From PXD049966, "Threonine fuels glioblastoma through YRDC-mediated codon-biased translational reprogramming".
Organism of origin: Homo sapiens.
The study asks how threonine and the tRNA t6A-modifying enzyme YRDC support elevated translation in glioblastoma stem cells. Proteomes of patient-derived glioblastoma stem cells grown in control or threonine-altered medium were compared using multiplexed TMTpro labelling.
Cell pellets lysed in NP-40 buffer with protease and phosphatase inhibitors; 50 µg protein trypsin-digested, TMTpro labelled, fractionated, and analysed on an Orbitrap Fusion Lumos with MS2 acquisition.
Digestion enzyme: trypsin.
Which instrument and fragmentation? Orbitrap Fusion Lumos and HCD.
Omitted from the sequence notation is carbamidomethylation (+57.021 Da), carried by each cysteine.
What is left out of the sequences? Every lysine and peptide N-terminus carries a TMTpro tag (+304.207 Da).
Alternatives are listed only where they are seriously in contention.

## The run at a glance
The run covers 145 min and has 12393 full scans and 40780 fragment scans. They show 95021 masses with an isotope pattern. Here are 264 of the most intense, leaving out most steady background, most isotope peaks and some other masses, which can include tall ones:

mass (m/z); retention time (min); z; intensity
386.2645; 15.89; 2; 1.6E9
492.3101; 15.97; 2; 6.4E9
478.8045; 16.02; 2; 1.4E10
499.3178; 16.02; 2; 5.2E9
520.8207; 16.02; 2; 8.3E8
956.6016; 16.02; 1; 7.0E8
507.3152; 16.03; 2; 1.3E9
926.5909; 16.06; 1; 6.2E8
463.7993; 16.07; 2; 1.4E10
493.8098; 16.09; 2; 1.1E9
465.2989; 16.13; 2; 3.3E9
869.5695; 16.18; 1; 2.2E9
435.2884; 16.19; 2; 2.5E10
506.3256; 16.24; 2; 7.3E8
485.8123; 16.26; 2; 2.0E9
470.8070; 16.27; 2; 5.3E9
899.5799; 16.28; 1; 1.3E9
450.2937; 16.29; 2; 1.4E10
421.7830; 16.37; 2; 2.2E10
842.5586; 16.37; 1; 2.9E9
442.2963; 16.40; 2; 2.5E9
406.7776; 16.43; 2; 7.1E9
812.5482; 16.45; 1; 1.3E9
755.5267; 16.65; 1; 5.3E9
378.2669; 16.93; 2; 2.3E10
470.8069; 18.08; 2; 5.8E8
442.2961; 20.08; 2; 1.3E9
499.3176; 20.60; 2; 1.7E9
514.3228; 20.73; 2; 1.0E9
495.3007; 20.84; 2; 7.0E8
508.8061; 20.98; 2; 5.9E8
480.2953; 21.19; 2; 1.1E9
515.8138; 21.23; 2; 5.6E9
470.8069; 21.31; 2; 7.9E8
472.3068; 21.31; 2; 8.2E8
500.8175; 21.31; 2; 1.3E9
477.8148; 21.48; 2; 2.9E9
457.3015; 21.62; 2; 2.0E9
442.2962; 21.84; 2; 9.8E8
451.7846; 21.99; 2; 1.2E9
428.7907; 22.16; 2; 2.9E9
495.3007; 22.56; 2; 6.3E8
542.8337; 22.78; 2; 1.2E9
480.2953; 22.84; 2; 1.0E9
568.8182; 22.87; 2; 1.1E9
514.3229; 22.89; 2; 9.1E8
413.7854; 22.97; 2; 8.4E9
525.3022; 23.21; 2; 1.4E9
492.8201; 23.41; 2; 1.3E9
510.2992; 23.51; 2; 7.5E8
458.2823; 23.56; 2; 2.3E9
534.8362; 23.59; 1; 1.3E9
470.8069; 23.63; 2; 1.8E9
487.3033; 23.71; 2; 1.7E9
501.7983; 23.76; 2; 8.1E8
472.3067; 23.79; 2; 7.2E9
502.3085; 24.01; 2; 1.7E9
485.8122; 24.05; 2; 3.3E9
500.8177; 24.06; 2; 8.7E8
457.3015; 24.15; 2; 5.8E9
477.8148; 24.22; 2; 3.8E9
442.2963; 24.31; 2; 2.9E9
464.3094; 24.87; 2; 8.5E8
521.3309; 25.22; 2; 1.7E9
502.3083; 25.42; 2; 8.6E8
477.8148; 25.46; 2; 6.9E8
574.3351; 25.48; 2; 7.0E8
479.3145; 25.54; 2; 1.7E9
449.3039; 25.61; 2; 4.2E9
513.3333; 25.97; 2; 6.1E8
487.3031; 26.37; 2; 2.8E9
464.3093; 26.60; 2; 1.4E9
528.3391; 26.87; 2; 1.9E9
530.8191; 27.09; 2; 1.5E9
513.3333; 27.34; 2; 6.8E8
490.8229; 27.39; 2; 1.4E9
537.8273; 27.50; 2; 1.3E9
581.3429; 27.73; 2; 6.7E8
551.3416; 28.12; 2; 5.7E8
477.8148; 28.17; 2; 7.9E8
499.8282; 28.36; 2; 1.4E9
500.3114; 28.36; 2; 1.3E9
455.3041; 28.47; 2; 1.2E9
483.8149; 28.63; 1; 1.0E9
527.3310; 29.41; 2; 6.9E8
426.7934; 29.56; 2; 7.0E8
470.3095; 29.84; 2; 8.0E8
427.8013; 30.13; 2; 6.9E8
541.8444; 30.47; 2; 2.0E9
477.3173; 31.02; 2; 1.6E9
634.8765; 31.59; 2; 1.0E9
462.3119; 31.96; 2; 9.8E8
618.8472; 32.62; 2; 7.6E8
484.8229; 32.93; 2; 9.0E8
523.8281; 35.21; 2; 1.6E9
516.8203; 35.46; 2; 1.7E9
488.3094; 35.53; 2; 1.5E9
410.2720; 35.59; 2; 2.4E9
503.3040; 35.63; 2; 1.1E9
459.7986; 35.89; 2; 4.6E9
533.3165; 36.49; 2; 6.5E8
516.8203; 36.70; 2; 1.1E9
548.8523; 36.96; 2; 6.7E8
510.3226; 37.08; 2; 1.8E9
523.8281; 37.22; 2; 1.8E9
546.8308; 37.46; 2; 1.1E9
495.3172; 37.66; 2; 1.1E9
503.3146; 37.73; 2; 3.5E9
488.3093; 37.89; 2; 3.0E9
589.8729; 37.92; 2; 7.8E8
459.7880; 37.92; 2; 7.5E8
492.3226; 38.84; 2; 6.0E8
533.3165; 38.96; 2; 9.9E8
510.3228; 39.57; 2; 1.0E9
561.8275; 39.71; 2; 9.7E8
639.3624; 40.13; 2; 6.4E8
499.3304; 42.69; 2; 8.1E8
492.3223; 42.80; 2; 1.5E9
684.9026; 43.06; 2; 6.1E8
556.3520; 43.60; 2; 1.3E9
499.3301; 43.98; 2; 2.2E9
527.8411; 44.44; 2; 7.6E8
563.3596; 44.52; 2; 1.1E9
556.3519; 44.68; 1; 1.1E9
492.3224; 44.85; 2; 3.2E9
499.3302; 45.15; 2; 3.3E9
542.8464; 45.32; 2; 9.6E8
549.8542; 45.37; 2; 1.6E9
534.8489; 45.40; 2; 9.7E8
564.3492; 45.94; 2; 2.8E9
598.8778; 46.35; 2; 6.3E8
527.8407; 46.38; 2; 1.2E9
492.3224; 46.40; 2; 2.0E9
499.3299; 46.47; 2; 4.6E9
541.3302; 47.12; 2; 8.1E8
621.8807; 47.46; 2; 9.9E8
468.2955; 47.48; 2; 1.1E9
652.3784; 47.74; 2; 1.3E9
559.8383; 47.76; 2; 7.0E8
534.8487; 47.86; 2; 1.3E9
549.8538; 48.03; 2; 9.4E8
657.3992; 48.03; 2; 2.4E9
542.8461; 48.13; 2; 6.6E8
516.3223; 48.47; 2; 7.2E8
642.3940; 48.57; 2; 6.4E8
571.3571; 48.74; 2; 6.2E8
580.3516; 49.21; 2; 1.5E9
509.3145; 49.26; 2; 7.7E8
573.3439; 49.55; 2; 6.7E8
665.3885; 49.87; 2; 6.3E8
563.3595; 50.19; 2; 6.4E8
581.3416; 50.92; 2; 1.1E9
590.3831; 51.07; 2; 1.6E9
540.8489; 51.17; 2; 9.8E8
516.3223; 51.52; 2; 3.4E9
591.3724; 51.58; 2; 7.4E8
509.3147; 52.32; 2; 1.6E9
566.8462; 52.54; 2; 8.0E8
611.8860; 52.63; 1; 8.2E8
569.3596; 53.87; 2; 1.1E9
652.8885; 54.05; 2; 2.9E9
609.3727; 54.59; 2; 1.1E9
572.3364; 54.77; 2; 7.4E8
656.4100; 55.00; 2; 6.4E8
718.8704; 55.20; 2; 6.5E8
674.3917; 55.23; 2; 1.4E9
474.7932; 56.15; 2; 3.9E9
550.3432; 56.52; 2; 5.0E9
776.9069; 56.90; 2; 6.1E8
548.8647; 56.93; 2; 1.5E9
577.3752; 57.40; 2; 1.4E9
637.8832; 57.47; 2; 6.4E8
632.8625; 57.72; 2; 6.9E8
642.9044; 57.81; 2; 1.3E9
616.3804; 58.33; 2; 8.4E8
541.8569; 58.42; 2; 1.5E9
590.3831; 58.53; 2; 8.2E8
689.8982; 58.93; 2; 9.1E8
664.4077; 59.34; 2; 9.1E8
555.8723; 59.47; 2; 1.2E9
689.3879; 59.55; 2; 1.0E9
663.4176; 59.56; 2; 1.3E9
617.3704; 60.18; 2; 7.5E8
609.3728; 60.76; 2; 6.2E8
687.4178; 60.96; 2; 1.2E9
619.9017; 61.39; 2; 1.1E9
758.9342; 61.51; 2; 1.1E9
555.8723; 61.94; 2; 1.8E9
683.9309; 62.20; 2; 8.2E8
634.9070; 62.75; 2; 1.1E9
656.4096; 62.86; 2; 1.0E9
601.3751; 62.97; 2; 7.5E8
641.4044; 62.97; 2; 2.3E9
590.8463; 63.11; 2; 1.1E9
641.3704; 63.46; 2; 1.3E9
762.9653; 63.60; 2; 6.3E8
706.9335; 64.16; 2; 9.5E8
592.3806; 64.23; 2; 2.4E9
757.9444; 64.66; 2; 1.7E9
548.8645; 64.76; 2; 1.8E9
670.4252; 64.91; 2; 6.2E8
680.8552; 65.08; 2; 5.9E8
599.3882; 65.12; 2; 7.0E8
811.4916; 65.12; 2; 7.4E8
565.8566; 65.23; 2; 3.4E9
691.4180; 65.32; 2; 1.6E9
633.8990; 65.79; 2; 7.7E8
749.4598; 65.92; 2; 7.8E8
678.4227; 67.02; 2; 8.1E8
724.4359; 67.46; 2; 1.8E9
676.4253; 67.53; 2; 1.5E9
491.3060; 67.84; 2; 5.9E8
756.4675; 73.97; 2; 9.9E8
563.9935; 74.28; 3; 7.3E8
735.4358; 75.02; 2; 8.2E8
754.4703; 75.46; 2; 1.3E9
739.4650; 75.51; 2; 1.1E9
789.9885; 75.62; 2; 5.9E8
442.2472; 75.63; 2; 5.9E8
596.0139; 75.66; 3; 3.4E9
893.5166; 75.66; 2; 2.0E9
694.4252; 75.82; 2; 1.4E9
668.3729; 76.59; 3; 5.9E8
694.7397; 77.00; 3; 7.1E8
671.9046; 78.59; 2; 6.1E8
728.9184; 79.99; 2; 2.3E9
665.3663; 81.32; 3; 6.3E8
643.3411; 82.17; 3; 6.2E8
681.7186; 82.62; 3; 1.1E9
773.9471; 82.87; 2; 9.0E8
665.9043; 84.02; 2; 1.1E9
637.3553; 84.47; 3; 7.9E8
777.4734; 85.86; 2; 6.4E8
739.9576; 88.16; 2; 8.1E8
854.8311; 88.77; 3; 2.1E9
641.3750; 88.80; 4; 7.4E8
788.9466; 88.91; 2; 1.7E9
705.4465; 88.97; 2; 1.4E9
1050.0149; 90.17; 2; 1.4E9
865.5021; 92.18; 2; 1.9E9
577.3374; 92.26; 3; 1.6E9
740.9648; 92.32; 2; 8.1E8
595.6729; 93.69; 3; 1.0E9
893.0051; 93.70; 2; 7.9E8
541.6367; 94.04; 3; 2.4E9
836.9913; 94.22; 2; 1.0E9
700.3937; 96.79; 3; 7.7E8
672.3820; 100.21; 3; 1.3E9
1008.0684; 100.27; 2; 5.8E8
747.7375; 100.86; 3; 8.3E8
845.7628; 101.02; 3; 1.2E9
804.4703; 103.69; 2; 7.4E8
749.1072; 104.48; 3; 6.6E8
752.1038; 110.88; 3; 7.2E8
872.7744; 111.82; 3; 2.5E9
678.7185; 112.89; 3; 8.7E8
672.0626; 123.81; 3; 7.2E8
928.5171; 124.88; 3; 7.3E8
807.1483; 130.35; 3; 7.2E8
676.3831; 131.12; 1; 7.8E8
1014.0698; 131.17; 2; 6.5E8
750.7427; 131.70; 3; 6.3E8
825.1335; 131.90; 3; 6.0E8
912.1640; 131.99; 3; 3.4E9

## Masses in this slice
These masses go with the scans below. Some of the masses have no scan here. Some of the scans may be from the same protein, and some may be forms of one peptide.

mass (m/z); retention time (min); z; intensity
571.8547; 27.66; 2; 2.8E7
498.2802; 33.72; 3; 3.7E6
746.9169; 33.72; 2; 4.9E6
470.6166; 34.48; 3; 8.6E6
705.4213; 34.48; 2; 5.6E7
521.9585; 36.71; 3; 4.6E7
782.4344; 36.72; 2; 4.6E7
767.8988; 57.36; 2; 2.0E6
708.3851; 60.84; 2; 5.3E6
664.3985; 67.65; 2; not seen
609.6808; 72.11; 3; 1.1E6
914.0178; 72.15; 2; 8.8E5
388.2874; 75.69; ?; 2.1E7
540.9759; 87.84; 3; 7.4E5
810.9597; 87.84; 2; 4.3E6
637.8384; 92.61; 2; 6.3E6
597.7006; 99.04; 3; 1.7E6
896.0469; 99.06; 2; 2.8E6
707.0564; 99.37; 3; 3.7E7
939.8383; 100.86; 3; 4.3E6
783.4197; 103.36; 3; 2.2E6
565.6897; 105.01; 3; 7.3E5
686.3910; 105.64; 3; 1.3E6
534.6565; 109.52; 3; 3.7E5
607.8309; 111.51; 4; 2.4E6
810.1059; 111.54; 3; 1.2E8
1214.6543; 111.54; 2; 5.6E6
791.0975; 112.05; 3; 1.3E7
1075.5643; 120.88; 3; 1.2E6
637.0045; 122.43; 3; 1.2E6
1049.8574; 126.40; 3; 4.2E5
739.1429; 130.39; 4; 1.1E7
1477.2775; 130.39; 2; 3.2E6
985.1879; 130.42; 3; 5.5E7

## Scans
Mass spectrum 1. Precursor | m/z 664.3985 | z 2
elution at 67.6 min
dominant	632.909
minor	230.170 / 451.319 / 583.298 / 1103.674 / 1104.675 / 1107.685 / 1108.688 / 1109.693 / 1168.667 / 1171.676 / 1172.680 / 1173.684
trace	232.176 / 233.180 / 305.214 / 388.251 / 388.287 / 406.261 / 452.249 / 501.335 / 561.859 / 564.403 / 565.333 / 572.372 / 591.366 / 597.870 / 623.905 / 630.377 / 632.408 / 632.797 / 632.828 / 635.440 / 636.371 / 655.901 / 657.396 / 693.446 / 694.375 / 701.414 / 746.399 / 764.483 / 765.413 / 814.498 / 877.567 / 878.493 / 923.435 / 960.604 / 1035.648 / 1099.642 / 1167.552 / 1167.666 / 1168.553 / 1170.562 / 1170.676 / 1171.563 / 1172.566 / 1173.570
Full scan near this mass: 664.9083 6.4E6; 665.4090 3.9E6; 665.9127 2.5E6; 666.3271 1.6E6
Fragment assignments: none made
Candidate peptides: unassigned

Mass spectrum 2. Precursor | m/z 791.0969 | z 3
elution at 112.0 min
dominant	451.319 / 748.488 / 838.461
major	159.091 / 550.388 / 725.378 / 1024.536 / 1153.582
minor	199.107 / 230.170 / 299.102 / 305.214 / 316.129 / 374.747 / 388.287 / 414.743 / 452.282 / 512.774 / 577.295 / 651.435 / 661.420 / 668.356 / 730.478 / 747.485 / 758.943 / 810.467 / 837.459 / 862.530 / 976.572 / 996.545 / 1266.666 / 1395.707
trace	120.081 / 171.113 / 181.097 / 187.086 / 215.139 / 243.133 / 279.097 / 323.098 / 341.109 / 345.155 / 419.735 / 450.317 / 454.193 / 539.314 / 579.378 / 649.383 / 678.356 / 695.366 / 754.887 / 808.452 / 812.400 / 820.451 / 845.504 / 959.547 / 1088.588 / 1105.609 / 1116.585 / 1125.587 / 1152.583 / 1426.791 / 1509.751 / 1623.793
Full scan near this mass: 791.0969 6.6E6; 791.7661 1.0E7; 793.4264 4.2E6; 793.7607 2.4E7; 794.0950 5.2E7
Fragment assignments:
y1 +K: 451.319
y2 +V: 550.388
y3 +T: 651.435
y4 +P: 748.488
y4 2+: 374.747
y5 +N: 862.530
y6 +N: 976.572
y7 +E: 1105.609
b1 +F: 452.282
b2 +S: 539.314
b3 +E: 668.356
b4 +G: 725.378
b5 +L: 838.461
b6 +W: 1024.536
b7 +E: 1153.582
b8 +I: 1266.666
b9 +E: 1395.707
b10 +N: 1509.751
b11 +N: 1623.793
y4-H2O: 730.478
y5-NH3: 845.504
y6-NH3: 959.547
y7-NH3: 1088.588
b5-H2O: 820.451
a5: 810.467
a6: 996.545
a7: 1125.587
internal-GL: 171.113
internal-PT-H2O: 181.097
internal-PT: 199.107
internal-EI-CO: 215.139
internal-EI: 243.133
internal-WE: 316.129
Imm-F: 120.081
Imm-W: 159.091
tag ion: 305.214
Candidate peptides: {"FSEGLWEIENNPTVK": "99%"}

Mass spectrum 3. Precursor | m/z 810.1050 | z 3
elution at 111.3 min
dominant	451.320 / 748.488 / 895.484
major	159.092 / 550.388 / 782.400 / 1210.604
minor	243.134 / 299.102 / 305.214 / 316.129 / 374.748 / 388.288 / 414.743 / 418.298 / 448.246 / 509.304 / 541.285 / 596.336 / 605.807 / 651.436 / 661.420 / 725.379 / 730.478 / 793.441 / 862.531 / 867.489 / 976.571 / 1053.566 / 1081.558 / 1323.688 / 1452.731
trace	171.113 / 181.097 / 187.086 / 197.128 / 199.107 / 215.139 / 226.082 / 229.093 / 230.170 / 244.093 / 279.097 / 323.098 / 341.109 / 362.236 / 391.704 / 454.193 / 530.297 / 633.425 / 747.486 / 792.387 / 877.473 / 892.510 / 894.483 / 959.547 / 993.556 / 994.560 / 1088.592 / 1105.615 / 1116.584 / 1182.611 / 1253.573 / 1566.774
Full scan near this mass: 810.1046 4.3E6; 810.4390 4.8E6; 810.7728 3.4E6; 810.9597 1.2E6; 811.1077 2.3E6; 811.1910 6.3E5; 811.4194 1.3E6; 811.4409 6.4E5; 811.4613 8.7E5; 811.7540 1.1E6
Against scan 2, the neutral mass is about 57.02 Da heavier. Shared peaks include scan 2's y1, y2, y3, y4, y4 2+, y5, y6 and y7. Shifted by that mass: scan 2's b1 to 509.304 (b2 here), b2 to 596.336 (b3 here), b3 to 725.379 (b4 here), b4 to 782.400 (b5 here), b5 to 895.484 (b6 here).
Fragment assignments:
y1 +K: 451.320
y2 +V: 550.388
y3 +T: 651.436
y4 +P: 748.488
y4 2+: 374.748
y5 +N: 862.531
y6 +N: 976.571
y7 +E: 1105.615
b1 +G: 362.236
b2 +F: 509.304
b3 +S: 596.336
b4 +E: 725.379
b5 +G: 782.400
b6 +L: 895.484
b7 +W: 1081.558
b8 +E: 1210.604
b9 +I: 1323.688
b10 +E: 1452.731
b11 +N: 1566.774
y3-H2O: 633.425
y4-H2O: 730.478
y6-NH3: 959.547
y7-NH3: 1088.592
b6-H2O: 877.473
a6: 867.489
a7: 1053.566
a8: 1182.611
internal-GL: 171.113
internal-PT-H2O: 181.097
internal-PT: 199.107
internal-EI-CO: 215.139
internal-EN-H2O: 226.082
internal-NN: 229.093
internal-EI: 243.134
internal-EN: 244.093
internal-WE: 316.129
Imm-W: 159.092
tag ion: 305.214
Candidate peptides: {"GFSEGLWEIENNPTVK": "99%"}

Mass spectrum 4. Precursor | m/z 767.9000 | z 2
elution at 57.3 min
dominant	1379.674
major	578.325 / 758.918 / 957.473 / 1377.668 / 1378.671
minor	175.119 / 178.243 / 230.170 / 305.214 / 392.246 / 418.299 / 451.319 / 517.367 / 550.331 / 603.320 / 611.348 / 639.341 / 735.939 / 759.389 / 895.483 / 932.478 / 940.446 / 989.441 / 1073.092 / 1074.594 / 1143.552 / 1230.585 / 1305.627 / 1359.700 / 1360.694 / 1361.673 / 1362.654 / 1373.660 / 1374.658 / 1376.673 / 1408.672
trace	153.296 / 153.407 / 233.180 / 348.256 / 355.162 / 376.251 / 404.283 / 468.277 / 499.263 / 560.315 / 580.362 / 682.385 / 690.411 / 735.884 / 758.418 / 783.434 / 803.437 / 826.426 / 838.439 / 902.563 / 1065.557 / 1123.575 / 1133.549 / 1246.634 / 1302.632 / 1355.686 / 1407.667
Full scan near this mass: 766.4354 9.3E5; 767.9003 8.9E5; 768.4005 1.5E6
Fragment assignments:
y1 +R: 175.119
y5: 603.320
y8 +PQE: 957.473
y9 +W: 1143.552
b1 +S: 392.246
b2 +W: 578.325
b4 +PQ: 803.437
b5 +E: 932.478
b7 +SN: 1133.549
b8 +L: 1246.634
y4-NH3: 499.263
y8-NH3: 940.446
b2-H2O: 560.315
a2: 550.331
precursor-NH3 2+: 759.389
internal-PQE: 355.162
tag ion: 305.214
Candidate peptides: {"SWPQESNLNR": "99%"}

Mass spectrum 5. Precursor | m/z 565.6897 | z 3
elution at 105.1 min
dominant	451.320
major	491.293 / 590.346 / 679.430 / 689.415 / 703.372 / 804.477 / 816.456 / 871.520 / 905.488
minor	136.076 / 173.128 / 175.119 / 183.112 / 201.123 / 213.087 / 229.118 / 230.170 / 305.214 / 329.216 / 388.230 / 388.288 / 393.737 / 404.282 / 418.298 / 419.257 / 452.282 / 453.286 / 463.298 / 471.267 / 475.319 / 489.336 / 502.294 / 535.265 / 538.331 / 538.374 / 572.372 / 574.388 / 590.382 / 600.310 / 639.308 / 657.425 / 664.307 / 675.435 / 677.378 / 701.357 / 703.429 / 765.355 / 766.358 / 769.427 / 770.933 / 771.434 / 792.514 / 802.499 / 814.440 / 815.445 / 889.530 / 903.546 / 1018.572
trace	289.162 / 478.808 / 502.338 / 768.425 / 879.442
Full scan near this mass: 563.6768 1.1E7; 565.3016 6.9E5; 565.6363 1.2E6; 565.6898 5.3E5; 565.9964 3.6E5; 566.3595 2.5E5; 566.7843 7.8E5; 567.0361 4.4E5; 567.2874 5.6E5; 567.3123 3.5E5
Fragment assignments:
y1 +K: 451.320
y3 +DL: 679.430
y4 +I: 792.514
b1 +V: 404.282
b2 +A: 475.319
b3 +V: 574.388
b4 +T: 675.435
b5 +E: 804.477
b6 +V: 903.546
b4-H2O: 657.425
tag ion: 305.214
Candidate peptides: {"VAVTEVIDLK": "99%"}

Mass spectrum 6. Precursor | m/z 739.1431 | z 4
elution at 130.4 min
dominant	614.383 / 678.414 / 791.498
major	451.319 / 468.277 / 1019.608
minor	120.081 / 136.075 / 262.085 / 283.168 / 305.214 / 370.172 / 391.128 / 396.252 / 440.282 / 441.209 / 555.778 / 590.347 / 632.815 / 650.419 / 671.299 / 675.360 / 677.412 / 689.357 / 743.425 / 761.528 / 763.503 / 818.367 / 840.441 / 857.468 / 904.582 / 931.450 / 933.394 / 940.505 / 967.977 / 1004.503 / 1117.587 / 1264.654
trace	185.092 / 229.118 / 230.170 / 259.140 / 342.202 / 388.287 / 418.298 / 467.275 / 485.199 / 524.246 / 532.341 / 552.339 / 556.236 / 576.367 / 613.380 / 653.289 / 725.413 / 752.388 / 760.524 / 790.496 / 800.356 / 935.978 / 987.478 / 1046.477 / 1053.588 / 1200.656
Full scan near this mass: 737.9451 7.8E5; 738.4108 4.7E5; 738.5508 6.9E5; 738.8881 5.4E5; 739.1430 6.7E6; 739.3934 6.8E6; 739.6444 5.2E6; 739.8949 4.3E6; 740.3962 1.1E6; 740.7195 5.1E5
Fragment assignments:
y1 +K: 451.319
y2 +Y: 614.383
y3 +E: 743.425
y4 +N: 857.468
y5 +M(ox): 1004.503
y6 +I: 1117.587
y7 +F: 1264.654
y14 2+: 967.977
b1 +Y: 468.277
b3 +PL: 678.414
b4 +I: 791.498
b5 +I: 904.582
b6 +D: 1019.608
y3-H2O: 725.413
y4-NH3: 840.441
y5-CH4SO: 940.505
y5-NH3: 987.478
y6-CH4SO: 1053.588
y7-CH4SO: 1200.656
y14-CH4SO 2+: 935.978
a1: 440.282
a3: 650.419
a4: 763.503
internal-PS: 185.092
internal-ID: 229.118
internal-M(ox)N: 262.085
internal-IID: 342.202
internal-PSGQ: 370.172
internal-M(ox)NE: 391.128
internal-PSGQA: 441.209
internal-PLIID: 552.339
Imm-F: 120.081
Imm-Y: 136.075
tag ion: 305.214
Candidate peptides: {"YPLIIDPSGQATEFIM(ox)NEYK": "99%"}

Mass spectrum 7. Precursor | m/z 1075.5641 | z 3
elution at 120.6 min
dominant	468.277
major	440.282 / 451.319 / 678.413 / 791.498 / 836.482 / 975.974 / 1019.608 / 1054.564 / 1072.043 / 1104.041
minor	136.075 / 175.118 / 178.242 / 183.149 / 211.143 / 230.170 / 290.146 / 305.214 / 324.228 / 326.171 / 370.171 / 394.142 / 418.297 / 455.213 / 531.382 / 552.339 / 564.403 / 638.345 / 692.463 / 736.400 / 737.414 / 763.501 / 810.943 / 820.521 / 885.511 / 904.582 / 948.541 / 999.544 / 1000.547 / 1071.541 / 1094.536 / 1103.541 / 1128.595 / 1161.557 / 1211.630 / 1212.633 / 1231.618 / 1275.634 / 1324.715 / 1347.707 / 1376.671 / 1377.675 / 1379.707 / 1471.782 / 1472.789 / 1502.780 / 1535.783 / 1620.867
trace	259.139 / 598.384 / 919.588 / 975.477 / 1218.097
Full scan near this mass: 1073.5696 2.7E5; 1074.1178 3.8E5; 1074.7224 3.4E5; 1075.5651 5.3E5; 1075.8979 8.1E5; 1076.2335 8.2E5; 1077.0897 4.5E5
Against scan 6, this peptide measures about 271.13 Da heavier. Shared peaks include that scan's b1, b3, b4, b5 and b6. Shifted by that mass, divided by the ion's charge: that scan's y2 to 885.511 (y4 here), y4 to 1128.595 (y6 here), y5 to 1275.634 (y7 here), y7 to 1535.783 (y9 here), y14 2+ to 1103.541 (y16 2+ here).
Fragment assignments:
y1 +R: 175.118
y2 +D: 290.146
y4 +YK: 885.511
y6 +NE: 1128.595
y7 +M(ox): 1275.634
y9 +FI: 1535.783
y16 2+: 1103.541
b1 +Y: 468.277
b3 +PL: 678.413
b4 +I: 791.498
b5 +I: 904.582
b6 +D: 1019.608
y7-CH4SO: 1211.630
y8-CH4SO: 1324.715
y9-CH4SO: 1471.782
y16-CH4SO 2+: 1071.541
y16-H2O 2+: 1094.536
a1: 440.282
a4: 763.501
internal-PLI: 324.228
internal-IDP: 326.171
internal-PSGQ: 370.171
internal-PLIID: 552.339
Imm-Y: 136.075
tag ion: 305.214
y16-CH4SO 2+ iso1: 1072.043
y7-CH4SO iso1: 1212.633
y9-CH4SO iso1: 1472.789
Candidate peptides: {"YPLIIDPSGQATEFIM(ox)NEYKDR": "99%"}

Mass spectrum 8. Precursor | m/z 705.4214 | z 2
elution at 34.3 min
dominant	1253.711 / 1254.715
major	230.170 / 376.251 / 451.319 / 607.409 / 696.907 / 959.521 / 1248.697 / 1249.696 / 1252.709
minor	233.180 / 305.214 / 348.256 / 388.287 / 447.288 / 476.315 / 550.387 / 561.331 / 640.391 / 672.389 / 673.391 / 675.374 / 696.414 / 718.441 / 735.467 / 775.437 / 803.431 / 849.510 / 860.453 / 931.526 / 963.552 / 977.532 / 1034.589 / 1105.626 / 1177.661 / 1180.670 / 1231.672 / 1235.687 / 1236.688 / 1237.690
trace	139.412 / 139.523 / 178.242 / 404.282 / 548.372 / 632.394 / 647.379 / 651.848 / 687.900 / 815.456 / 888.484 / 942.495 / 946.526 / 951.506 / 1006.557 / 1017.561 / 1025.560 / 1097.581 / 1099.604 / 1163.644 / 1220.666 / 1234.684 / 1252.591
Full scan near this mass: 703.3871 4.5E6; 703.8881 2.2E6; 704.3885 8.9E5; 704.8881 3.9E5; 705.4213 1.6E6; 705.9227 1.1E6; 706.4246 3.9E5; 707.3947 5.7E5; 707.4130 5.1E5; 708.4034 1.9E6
Fragment assignments:
y1 +K: 451.319
y2 +V: 550.387
y3 +G: 607.409
y4 +Q: 735.467
y5 +N: 849.510
y6 +N: 963.552
y7 +A: 1034.589
b1 +A: 376.251
b2 +A: 447.288
b3 +N: 561.331
b4 +N: 675.374
b5 +Q: 803.431
b6 +G: 860.453
b7 +V: 959.521
y4-NH3: 718.441
y6-NH3: 946.526
y7-NH3: 1017.561
b7-NH3: 942.495
a1: 348.256
a4: 647.379
a5: 775.437
a7: 931.526
precursor-H2O 2+: 696.414
precursor-NH3 2+: 696.907
tag ion: 305.214
Candidate peptides: {"AANNQGVK": "99%"}

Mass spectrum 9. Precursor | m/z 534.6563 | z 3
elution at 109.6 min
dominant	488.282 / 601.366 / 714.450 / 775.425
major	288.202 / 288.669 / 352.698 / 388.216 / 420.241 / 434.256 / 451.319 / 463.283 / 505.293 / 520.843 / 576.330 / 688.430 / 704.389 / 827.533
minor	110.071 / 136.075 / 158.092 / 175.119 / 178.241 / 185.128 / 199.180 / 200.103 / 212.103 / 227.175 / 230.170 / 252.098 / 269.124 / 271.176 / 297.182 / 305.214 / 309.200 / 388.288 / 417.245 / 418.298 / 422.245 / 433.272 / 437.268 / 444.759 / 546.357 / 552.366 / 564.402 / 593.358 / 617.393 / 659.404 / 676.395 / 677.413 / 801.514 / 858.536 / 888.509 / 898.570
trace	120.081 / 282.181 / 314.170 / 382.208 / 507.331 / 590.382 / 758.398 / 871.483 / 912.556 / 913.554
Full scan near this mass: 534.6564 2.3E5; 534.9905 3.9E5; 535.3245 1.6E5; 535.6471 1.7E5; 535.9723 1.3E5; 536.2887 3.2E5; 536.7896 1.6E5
Fragment assignments:
y1 +R: 175.119
y2 +L: 288.202
y3 +E: 417.245
y4 +A: 488.282
y5 +L: 601.366
y6 +L: 714.450
y7 +L: 827.533
y8 +A: 898.570
b1 +E: 434.256
b2 +A: 505.293
b3 +A: 576.330
b4 +Q: 704.389
b5 +A: 775.425
b6 +L: 888.509
y1-NH3: 158.092
y2-NH3: 271.176
b5-NH3: 758.398
b6-NH3: 871.483
a4: 676.395
internal-AL: 185.128
internal-LL-CO: 199.180
internal-AQ: 200.103
internal-LL: 227.175
internal-LAE: 314.170
tag ion: 305.214
Candidate peptides: {"EAAQALLLAELR": "99%"}

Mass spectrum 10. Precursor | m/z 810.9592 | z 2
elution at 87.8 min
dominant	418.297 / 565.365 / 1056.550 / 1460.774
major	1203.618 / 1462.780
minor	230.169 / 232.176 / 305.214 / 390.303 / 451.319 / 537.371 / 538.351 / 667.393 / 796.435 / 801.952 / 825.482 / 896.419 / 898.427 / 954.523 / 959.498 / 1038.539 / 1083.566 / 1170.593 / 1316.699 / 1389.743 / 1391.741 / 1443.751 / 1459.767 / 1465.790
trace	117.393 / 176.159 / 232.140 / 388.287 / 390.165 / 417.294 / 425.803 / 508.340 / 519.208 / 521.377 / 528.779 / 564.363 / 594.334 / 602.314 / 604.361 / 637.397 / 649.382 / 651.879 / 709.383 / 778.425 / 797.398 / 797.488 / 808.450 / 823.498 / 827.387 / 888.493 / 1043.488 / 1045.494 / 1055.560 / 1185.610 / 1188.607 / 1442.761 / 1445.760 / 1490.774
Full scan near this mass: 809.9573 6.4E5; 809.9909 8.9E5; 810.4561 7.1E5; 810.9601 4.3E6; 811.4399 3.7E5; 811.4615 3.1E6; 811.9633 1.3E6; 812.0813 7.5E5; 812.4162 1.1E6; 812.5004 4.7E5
Fragment assignments:
y1 +K: 451.319
y2 +S: 538.351
y3 +E: 667.393
y4 +E: 796.435
y5 +Y: 959.498
y6 +P: 1056.550
y6 2+: 528.779
y7 +F: 1203.618
y7 2+: 602.314
b1 +L: 418.297
b2 +F: 565.365
b4 +PY: 825.482
b5 +E: 954.523
b6 +E: 1083.566
b7 +S: 1170.593
y3-H2O: 649.382
y4-H2O: 778.425
y6-H2O: 1038.539
y7-H2O: 1185.610
a1: 390.303
a2: 537.371
a4: 797.488
precursor-H2O 2+: 801.952
internal-PYE: 390.165
internal-PYEE: 519.208
tag ion: 305.214
Candidate peptides: {"LFPYEESK": "99%"}

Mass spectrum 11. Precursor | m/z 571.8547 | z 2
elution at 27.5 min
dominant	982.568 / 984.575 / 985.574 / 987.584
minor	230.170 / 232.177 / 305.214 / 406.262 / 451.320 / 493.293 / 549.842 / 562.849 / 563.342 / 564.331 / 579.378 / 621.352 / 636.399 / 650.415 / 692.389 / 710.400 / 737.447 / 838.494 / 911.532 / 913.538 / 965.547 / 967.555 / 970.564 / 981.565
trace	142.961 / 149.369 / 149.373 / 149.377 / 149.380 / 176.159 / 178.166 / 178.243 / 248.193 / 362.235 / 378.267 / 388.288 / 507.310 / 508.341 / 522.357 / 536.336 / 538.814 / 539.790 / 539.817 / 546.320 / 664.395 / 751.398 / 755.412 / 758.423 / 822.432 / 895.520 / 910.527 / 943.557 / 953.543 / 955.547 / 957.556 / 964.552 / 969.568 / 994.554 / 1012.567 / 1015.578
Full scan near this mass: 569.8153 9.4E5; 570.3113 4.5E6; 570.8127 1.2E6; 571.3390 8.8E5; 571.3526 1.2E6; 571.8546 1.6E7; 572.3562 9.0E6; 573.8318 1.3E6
Fragment assignments: none made
Candidate peptides: not identified

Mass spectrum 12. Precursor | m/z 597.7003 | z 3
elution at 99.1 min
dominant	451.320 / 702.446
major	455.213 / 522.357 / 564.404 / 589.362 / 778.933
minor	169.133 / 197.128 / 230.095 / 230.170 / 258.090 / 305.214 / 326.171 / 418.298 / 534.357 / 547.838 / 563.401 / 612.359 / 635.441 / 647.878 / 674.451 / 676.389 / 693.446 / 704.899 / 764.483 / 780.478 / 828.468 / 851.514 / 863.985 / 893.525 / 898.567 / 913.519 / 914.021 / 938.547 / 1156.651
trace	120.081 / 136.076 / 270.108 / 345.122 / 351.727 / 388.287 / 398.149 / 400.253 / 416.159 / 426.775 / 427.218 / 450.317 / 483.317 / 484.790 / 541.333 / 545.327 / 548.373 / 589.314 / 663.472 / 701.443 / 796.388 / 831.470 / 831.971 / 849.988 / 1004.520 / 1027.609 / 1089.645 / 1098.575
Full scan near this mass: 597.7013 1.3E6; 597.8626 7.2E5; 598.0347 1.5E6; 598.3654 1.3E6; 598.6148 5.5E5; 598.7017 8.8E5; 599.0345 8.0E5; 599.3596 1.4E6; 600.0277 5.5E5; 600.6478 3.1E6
Fragment assignments:
y1 +K: 451.320
y2 +A: 522.357
y3 +L: 635.441
y4 +E: 764.483
y5 +E: 893.525
y7 +PV: 1089.645
y7 2+: 545.327
b1 +I: 418.298
b3 +NG: 589.362
b4 +I: 702.446
b6 +PV: 898.567
b7 +E: 1027.609
b8 +E: 1156.651
a4: 674.451
internal-PV-CO: 169.133
internal-PV: 197.128
internal-PVE: 326.171
internal-PVEE: 455.213
tag ion: 305.214
Candidate peptides: {"INGIPVEELAK": "99%"}

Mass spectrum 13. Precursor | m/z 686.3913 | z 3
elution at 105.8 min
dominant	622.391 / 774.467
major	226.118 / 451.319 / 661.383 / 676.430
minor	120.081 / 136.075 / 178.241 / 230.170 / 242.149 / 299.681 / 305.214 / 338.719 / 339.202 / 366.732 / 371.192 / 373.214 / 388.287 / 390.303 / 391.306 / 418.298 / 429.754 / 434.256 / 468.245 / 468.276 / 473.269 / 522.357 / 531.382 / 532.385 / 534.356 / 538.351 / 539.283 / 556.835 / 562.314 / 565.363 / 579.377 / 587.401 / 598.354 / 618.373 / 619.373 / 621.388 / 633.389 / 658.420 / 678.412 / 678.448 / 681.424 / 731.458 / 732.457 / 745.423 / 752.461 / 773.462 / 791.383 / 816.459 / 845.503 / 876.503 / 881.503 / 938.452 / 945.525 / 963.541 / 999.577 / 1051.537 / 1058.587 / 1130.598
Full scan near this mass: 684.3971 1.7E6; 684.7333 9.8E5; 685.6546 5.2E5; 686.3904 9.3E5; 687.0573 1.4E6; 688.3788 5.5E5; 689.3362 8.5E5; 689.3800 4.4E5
Fragment assignments:
y1 +K: 451.319
y2 +M(ox): 598.354
y2 2+: 299.681
y3 +F: 745.423
y3 2+: 373.214
y4 +A: 816.459
y6 +LE: 1058.587
b1 +E: 434.256
b2 +Q: 562.314
b3 +V: 661.383
b4 +L: 774.467
b6 +PQ: 999.577
y2-CH4SO: 534.356
y3-CH4SO: 681.424
y4-CH4SO: 752.461
y5-CH4SO: 881.503
a3: 633.389
internal-LPQ: 339.202
internal-QLE: 371.192
internal-PQLE: 468.245
internal-PQLEA: 539.283
Imm-F: 120.081
tag ion: 305.214
Candidate peptides: {"EQVLPQLEAFM(ox)K": "99%"}

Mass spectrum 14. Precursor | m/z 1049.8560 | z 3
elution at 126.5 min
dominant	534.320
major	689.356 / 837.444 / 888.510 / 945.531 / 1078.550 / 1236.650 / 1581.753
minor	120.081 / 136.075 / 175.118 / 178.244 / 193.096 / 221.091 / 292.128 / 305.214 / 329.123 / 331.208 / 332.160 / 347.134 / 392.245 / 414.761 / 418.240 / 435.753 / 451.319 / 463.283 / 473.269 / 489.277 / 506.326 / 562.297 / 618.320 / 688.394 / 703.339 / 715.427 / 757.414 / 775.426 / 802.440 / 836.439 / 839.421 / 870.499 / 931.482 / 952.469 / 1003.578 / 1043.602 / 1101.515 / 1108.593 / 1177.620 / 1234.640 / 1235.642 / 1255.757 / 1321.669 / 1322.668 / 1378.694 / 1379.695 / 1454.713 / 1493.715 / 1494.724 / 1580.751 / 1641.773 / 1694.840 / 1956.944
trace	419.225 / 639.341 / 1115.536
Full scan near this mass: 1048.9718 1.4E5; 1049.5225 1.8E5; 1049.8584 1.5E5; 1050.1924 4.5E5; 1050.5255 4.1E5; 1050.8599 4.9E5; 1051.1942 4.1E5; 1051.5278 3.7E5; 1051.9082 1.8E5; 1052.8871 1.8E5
Fragment assignments: none made
Candidate peptides: no confident match

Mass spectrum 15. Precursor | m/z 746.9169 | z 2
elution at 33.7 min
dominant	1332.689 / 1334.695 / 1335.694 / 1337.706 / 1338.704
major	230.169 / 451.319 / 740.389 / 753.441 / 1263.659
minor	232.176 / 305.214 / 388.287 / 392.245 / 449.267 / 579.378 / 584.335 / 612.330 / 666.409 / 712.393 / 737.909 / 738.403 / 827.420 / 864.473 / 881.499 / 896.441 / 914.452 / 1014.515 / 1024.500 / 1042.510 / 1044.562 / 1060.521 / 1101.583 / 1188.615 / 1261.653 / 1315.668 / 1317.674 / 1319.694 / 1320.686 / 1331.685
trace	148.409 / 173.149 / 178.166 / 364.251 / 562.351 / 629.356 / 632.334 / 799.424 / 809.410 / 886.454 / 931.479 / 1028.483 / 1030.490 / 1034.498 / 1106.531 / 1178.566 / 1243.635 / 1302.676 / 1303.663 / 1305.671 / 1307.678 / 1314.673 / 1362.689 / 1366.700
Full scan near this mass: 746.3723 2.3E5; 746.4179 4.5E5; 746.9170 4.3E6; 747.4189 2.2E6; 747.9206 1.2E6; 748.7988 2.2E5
Fragment assignments:
y1 +K: 451.319
y2 +Q: 579.378
y3 +S: 666.409
y4 +S: 753.441
y5 +Q: 881.499
y6 +Y: 1044.562
y7 +G: 1101.583
b1 +S: 392.245
b2 +G: 449.267
b3 +Y: 612.330
b4 +Q: 740.389
b5 +S: 827.420
b6 +S: 914.452
b7 +Q: 1042.510
y2-NH3: 562.351
y5-NH3: 864.473
b5-H2O: 809.410
b6-H2O: 896.441
b7-H2O: 1024.500
a1: 364.251
a3: 584.335
a4: 712.393
a5: 799.424
a6: 886.454
a7: 1014.515
precursor-H2O 2+: 737.909
precursor-NH3 2+: 738.403
tag ion: 305.214
Candidate peptides: {"SGYQSSQK": "99%"}

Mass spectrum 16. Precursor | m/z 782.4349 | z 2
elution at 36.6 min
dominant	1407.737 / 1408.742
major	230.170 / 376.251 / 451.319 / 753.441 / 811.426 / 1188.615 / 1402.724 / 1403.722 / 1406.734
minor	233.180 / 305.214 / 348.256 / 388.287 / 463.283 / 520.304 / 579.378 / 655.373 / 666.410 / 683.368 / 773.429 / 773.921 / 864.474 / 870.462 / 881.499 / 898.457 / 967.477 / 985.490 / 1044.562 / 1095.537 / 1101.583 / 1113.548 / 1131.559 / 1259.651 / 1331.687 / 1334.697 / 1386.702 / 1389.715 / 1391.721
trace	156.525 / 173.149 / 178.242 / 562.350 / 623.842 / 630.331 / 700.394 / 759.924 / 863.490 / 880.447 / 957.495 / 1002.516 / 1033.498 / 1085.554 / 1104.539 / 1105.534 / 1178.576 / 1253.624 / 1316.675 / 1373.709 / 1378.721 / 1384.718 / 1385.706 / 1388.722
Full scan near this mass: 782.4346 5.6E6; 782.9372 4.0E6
Relative to scan 15, the neutral mass is about 71.04 Da heavier. The peaks in common include scan 15's y1, y2, y3, y4, y5, y6 and y7. Shifted by that mass: scan 15's b1 to 463.283 (b2 here), b2 to 520.304 (b3 here), b3 to 683.368 (b4 here), b4 to 811.426 (b5 here), b5 to 898.457 (b6 here).
Fragment assignments:
y1 +K: 451.319
y2 +Q: 579.378
y3 +S: 666.410
y4 +S: 753.441
y5 +Q: 881.499
y6 +Y: 1044.562
y7 +G: 1101.583
y8 +S: 1188.615
b1 +A: 376.251
b2 +S: 463.283
b3 +G: 520.304
b4 +Y: 683.368
b5 +Q: 811.426
b6 +S: 898.457
b7 +S: 985.490
b8 +Q: 1113.548
y2-NH3: 562.350
y5-H2O: 863.490
y5-NH3: 864.474
b6-H2O: 880.447
b7-H2O: 967.477
b8-H2O: 1095.537
a1: 348.256
a4: 655.373
a6: 870.462
a7: 957.495
a8: 1085.554
precursor-H2O 2+: 773.429
precursor-NH3 2+: 773.921
tag ion: 305.214
Candidate peptides: {"ASGYQSSQK": "99%"}

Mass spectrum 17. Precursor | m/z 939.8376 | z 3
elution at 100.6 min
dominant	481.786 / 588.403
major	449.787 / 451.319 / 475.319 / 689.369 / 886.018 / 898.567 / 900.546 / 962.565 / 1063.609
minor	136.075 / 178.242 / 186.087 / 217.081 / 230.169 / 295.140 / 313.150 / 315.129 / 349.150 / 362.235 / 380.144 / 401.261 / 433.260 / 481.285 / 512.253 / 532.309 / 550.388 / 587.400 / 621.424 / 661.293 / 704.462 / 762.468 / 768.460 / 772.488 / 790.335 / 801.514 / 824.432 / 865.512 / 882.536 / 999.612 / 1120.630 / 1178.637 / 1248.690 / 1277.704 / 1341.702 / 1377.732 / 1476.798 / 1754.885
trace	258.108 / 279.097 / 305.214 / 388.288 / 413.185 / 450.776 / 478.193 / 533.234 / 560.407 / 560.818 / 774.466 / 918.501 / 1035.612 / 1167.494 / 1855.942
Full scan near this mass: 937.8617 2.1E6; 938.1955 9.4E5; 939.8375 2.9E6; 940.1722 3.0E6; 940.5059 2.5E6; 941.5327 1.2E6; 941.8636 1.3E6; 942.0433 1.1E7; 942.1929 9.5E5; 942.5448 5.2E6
Fragment assignments:
y1 +K: 451.319
y2 +V: 550.388
y3 +A: 621.424
y4 +M(ox): 768.460
y5 +P: 865.512
y5 2+: 433.260
y6 +P: 962.565
y6 2+: 481.786
y7 2+ +T: 532.309
y8 +D: 1178.637
y9 +Y: 1341.702
b1 +G: 362.235
b2 +L: 475.319
b3 +L: 588.403
b5 +PS: 772.488
b6 +Q: 900.546
b7 +Y: 1063.609
b8 +G: 1120.630
b9 +Q: 1248.690
b10 +E: 1377.732
b11 +V: 1476.798
b13 +YD: 1754.885
b14 +T: 1855.942
y4-CH4SO: 704.462
y5-CH4SO: 801.514
y5-CH4SO 2+: 401.261
y6-CH4SO: 898.567
y6-CH4SO 2+: 449.787
y7-CH4SO: 999.612
y9-CH4SO: 1277.704
b6-H2O: 882.536
a3: 560.407
a7: 1035.612
precursor-CH4SO 3+: 918.501
internal-GQ: 186.087
internal-DT: 217.081
internal-QE: 258.108
internal-YD: 279.097
internal-PSQ-H2O: 295.140
internal-PSQ: 313.150
internal-GQE: 315.129
internal-QYG: 349.150
internal-YDT: 380.144
internal-PPM(ox)A: 413.185
internal-YGQE: 478.193
internal-PPM(ox)AV: 512.253
internal-PSQYG: 533.234
internal-PSQYGQ: 661.293
Imm-Y: 136.075
tag ion: 305.214
Candidate peptides: {"GLLPSQYGQEVYDTPPM(ox)AVK": "99%"}

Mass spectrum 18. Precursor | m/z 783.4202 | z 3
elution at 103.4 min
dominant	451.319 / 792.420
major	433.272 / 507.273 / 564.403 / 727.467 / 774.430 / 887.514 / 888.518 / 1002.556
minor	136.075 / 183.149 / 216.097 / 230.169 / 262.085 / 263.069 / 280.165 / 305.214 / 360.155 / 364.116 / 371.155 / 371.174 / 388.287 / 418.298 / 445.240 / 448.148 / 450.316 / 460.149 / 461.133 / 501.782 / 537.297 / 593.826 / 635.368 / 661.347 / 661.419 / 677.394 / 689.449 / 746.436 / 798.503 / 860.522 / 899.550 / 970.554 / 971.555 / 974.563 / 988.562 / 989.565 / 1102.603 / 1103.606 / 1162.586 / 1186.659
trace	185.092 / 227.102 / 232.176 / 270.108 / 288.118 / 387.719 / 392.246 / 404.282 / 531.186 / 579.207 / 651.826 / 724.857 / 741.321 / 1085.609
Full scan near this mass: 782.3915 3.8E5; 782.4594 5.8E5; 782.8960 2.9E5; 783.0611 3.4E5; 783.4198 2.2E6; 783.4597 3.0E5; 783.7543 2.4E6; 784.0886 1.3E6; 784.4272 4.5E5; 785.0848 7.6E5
Fragment assignments:
y1 +K: 451.319
y2 +L: 564.403
y3 +Y: 727.467
y4 +A: 798.503
y5 +T: 899.550
y7 +GE: 1085.609
y8 +T: 1186.659
b1 +Q: 433.272
b3 +PF: 677.394
b4 +D: 792.420
b6 +PI: 1002.556
b7 +C: 1162.586
a6: 974.563
internal-CT: 262.085
internal-TGE-H2O: 270.108
internal-TGE: 288.118
internal-PFD: 360.155
internal-PIC: 371.174
internal-CTGE: 448.148
Imm-Y: 136.075
tag ion: 305.214
Candidate peptides: {"QPFDPICTGETAYLK": "99%"}

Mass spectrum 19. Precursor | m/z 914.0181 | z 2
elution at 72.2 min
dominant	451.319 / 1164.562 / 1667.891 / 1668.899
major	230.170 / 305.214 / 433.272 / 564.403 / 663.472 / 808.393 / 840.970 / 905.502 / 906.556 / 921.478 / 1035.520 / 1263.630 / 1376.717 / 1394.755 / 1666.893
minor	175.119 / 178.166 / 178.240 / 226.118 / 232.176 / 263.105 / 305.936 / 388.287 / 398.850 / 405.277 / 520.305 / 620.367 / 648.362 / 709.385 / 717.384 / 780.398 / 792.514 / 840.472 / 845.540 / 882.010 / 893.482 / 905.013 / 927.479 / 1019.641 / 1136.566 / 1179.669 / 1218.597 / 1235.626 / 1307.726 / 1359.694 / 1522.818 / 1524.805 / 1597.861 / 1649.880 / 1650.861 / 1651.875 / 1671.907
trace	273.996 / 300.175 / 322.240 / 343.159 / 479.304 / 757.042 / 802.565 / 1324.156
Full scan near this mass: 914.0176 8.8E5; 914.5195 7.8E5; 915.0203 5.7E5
Fragment assignments:
y1 +K: 451.319
y2 +L: 564.403
y3 +V: 663.472
y4 +E: 792.514
y5 +N: 906.556
y6 +L: 1019.641
y7 +C: 1179.669
y8 +Q: 1307.726
y9 +S: 1394.755
b1 +Q: 433.272
b2 +S: 520.305
b3 +Q: 648.362
b4 +C: 808.393
b5 +L: 921.478
b6 +N: 1035.520
b7 +E: 1164.562
b8 +V: 1263.630
b9 +L: 1376.717
b9-NH3: 1359.694
a1: 405.277
a3: 620.367
a4: 780.398
a5: 893.482
a7: 1136.566
precursor-H2O 2+: 905.013
precursor-NH3 2+: 905.502
internal-NEV: 343.159
tag ion: 305.214
Candidate peptides: {"QSQCLNEVLK": "99%"}

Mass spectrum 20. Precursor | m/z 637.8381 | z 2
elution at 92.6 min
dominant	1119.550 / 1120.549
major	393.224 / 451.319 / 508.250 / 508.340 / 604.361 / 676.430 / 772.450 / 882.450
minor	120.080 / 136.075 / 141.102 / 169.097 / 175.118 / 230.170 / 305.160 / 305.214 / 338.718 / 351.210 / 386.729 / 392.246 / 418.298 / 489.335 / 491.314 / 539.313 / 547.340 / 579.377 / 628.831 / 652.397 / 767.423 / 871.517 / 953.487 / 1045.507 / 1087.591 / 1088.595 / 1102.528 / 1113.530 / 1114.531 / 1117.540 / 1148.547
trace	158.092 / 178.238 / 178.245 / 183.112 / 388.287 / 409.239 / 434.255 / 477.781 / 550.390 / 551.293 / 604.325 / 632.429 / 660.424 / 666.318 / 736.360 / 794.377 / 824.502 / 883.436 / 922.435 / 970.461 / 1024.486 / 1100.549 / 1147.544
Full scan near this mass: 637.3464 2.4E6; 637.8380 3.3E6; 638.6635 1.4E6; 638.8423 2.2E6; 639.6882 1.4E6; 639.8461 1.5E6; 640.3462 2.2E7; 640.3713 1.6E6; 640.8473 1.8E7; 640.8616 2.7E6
Fragment assignments:
y1 +R: 175.118
y3 +AF: 393.224
y4 +D: 508.250
y6 +LD: 736.360
y7 +F: 883.436
b1 +S: 392.246
b2 +F: 539.313
b3 +L: 652.397
b4 +D: 767.423
b5 +D: 882.450
b6 +A: 953.487
b7 +F: 1100.549
y1-NH3: 158.092
y2-NH3: 305.160
precursor-H2O 2+: 628.831
Imm-F: 120.080
tag ion: 305.214
Candidate peptides: {"SFLDDAFR": "99%"}

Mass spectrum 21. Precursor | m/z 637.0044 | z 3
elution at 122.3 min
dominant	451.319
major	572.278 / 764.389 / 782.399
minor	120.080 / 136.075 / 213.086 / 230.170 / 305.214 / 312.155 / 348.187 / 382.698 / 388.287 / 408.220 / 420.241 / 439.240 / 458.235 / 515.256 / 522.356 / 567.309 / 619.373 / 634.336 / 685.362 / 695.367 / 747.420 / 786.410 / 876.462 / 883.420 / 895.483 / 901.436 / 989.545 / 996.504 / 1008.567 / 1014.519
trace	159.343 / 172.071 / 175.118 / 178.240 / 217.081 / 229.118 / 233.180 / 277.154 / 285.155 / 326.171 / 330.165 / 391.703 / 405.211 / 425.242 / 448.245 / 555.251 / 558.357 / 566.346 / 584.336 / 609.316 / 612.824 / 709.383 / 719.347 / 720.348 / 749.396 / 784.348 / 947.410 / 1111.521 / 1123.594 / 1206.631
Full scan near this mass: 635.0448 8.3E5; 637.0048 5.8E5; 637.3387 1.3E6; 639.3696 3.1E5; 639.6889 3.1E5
Fragment assignments:
y1 +R: 175.118
y4 +PGE: 458.235
y5 +G: 515.256
y6 +G: 572.278
y7 +L: 685.362
y8 +T: 786.410
y9 +D: 901.436
y10 +L: 1014.519
b1 +D: 420.241
b2 +F: 567.309
b3 +Q: 695.367
b4 +S: 782.399
b5 +I: 895.483
b6 +L: 1008.567
b7 +D: 1123.594
y6-NH3: 555.251
y9-H2O: 883.420
y10-H2O: 996.504
b4-H2O: 764.389
b8-H2O: 1206.631
internal-DT: 217.081
internal-LD: 229.118
internal-LDT-H2O: 312.155
internal-LDT: 330.165
Imm-F: 120.080
tag ion: 305.214
Candidate peptides: {"DFQSILDTLGGPGER": "99%"}

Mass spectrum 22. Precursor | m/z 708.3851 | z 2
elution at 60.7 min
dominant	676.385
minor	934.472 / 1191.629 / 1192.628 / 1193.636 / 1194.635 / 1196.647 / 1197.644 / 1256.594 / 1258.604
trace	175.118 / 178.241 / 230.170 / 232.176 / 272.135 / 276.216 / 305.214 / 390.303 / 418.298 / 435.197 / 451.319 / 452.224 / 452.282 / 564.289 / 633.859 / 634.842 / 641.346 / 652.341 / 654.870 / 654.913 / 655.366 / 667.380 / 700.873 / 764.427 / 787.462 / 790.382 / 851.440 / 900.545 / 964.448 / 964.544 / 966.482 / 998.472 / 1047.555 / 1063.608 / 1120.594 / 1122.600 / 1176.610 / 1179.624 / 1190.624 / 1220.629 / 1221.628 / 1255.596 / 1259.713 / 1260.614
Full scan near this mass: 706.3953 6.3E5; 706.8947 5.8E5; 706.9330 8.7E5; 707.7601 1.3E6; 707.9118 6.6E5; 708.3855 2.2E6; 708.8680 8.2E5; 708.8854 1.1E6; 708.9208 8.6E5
Fragment assignments:
y1 +R: 175.118
y4 +YGG: 452.224
y6 +SI: 652.341
y8 +AQ: 851.440
y9 +M(ox): 998.472
b1 +L: 418.298
b4 +M(ox)AQ: 764.427
b6 +SI: 964.544
y3-NH3: 272.135
y4-NH3: 435.197
y9-CH4SO: 934.472
b5-CH4SO: 787.462
b6-CH4SO: 900.545
b7-CH4SO: 1063.608
a1: 390.303
precursor-CH4SO 2+: 676.385
tag ion: 305.214
Candidate peptides: {"LM(ox)AQSIYGGR": "80%", "anything else": "20%"}

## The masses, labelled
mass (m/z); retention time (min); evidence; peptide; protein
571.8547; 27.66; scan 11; not assigned; -
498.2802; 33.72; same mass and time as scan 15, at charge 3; SGYQSSQK; HDGF
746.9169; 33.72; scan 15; SGYQSSQK; HDGF
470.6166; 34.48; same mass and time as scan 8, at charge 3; AANNQGVK; C7orf25
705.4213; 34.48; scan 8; AANNQGVK; C7orf25
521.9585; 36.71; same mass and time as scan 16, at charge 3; ASGYQSSQK; HDGF
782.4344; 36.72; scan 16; ASGYQSSQK; HDGF
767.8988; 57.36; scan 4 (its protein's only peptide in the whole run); SWPQESNLNR; NCAPD3 (rests on one peptide)
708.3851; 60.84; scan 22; LM(ox)AQSIYGGR (uncertain); DYNC1H1, if the peptide is right
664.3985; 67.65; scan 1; not assigned; -
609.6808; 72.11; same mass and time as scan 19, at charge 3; QSQCLNEVLK; DYNC1H1
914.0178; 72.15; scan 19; QSQCLNEVLK; DYNC1H1
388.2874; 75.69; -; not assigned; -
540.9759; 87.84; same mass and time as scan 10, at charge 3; LFPYEESK; HDGF
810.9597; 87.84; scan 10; LFPYEESK; HDGF
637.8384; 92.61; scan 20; SFLDDAFR; DYNC1H1
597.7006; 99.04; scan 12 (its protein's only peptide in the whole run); INGIPVEELAK; L1CAM (rests on one peptide)
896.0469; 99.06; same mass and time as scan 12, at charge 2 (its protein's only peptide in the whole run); INGIPVEELAK; L1CAM (rests on one peptide)
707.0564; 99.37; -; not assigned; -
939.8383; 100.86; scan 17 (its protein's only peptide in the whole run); GLLPSQYGQEVYDTPPM(ox)AVK; BCAR1 (rests on one peptide)
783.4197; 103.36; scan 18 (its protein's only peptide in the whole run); QPFDPICTGETAYLK; AP5M1 (rests on one peptide)
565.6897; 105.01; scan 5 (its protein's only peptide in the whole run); VAVTEVIDLK; BICD1 (rests on one peptide)
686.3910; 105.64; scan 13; EQVLPQLEAFM(ox)K; C7orf25
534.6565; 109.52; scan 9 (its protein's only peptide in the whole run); EAAQALLLAELR; WDR7 (rests on one peptide)
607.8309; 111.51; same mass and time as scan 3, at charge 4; GFSEGLWEIENNPTVK; HDGF
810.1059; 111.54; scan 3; GFSEGLWEIENNPTVK; HDGF
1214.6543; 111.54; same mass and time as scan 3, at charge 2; GFSEGLWEIENNPTVK; HDGF
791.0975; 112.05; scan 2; FSEGLWEIENNPTVK; HDGF
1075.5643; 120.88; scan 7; YPLIIDPSGQATEFIM(ox)NEYKDR; DYNC1H1
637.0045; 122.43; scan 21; DFQSILDTLGGPGER; C7orf25
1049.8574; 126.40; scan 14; not assigned; -
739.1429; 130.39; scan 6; YPLIIDPSGQATEFIM(ox)NEYK; DYNC1H1
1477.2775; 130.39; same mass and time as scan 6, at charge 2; YPLIIDPSGQATEFIM(ox)NEYK; DYNC1H1
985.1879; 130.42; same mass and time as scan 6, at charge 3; YPLIIDPSGQATEFIM(ox)NEYK; DYNC1H1

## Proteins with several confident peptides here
- Scans 2, 3, 10, 15 and 16: 5 peptides of Hepatoma-derived growth factor (HDGF, P51858). These scans cover residues 63-70 and 81-105 of its 240 residues.
- Scans 6, 7, 19 and 20: 4 peptides of Cytoplasmic dynein 1 heavy chain 1 (DYNC1H1, Q14204). These scans cover residues 3586-3607, 3613-3620 and 3709-3718 of its 4646 residues. Scan 22 may belong here too.
- Scans 8, 13 and 21: 3 peptides of UPF0415 protein C7orf25 (C7orf25, Q9BPX7). These scans cover residues 286-297, 310-324 and 382-389 of its 421 residues.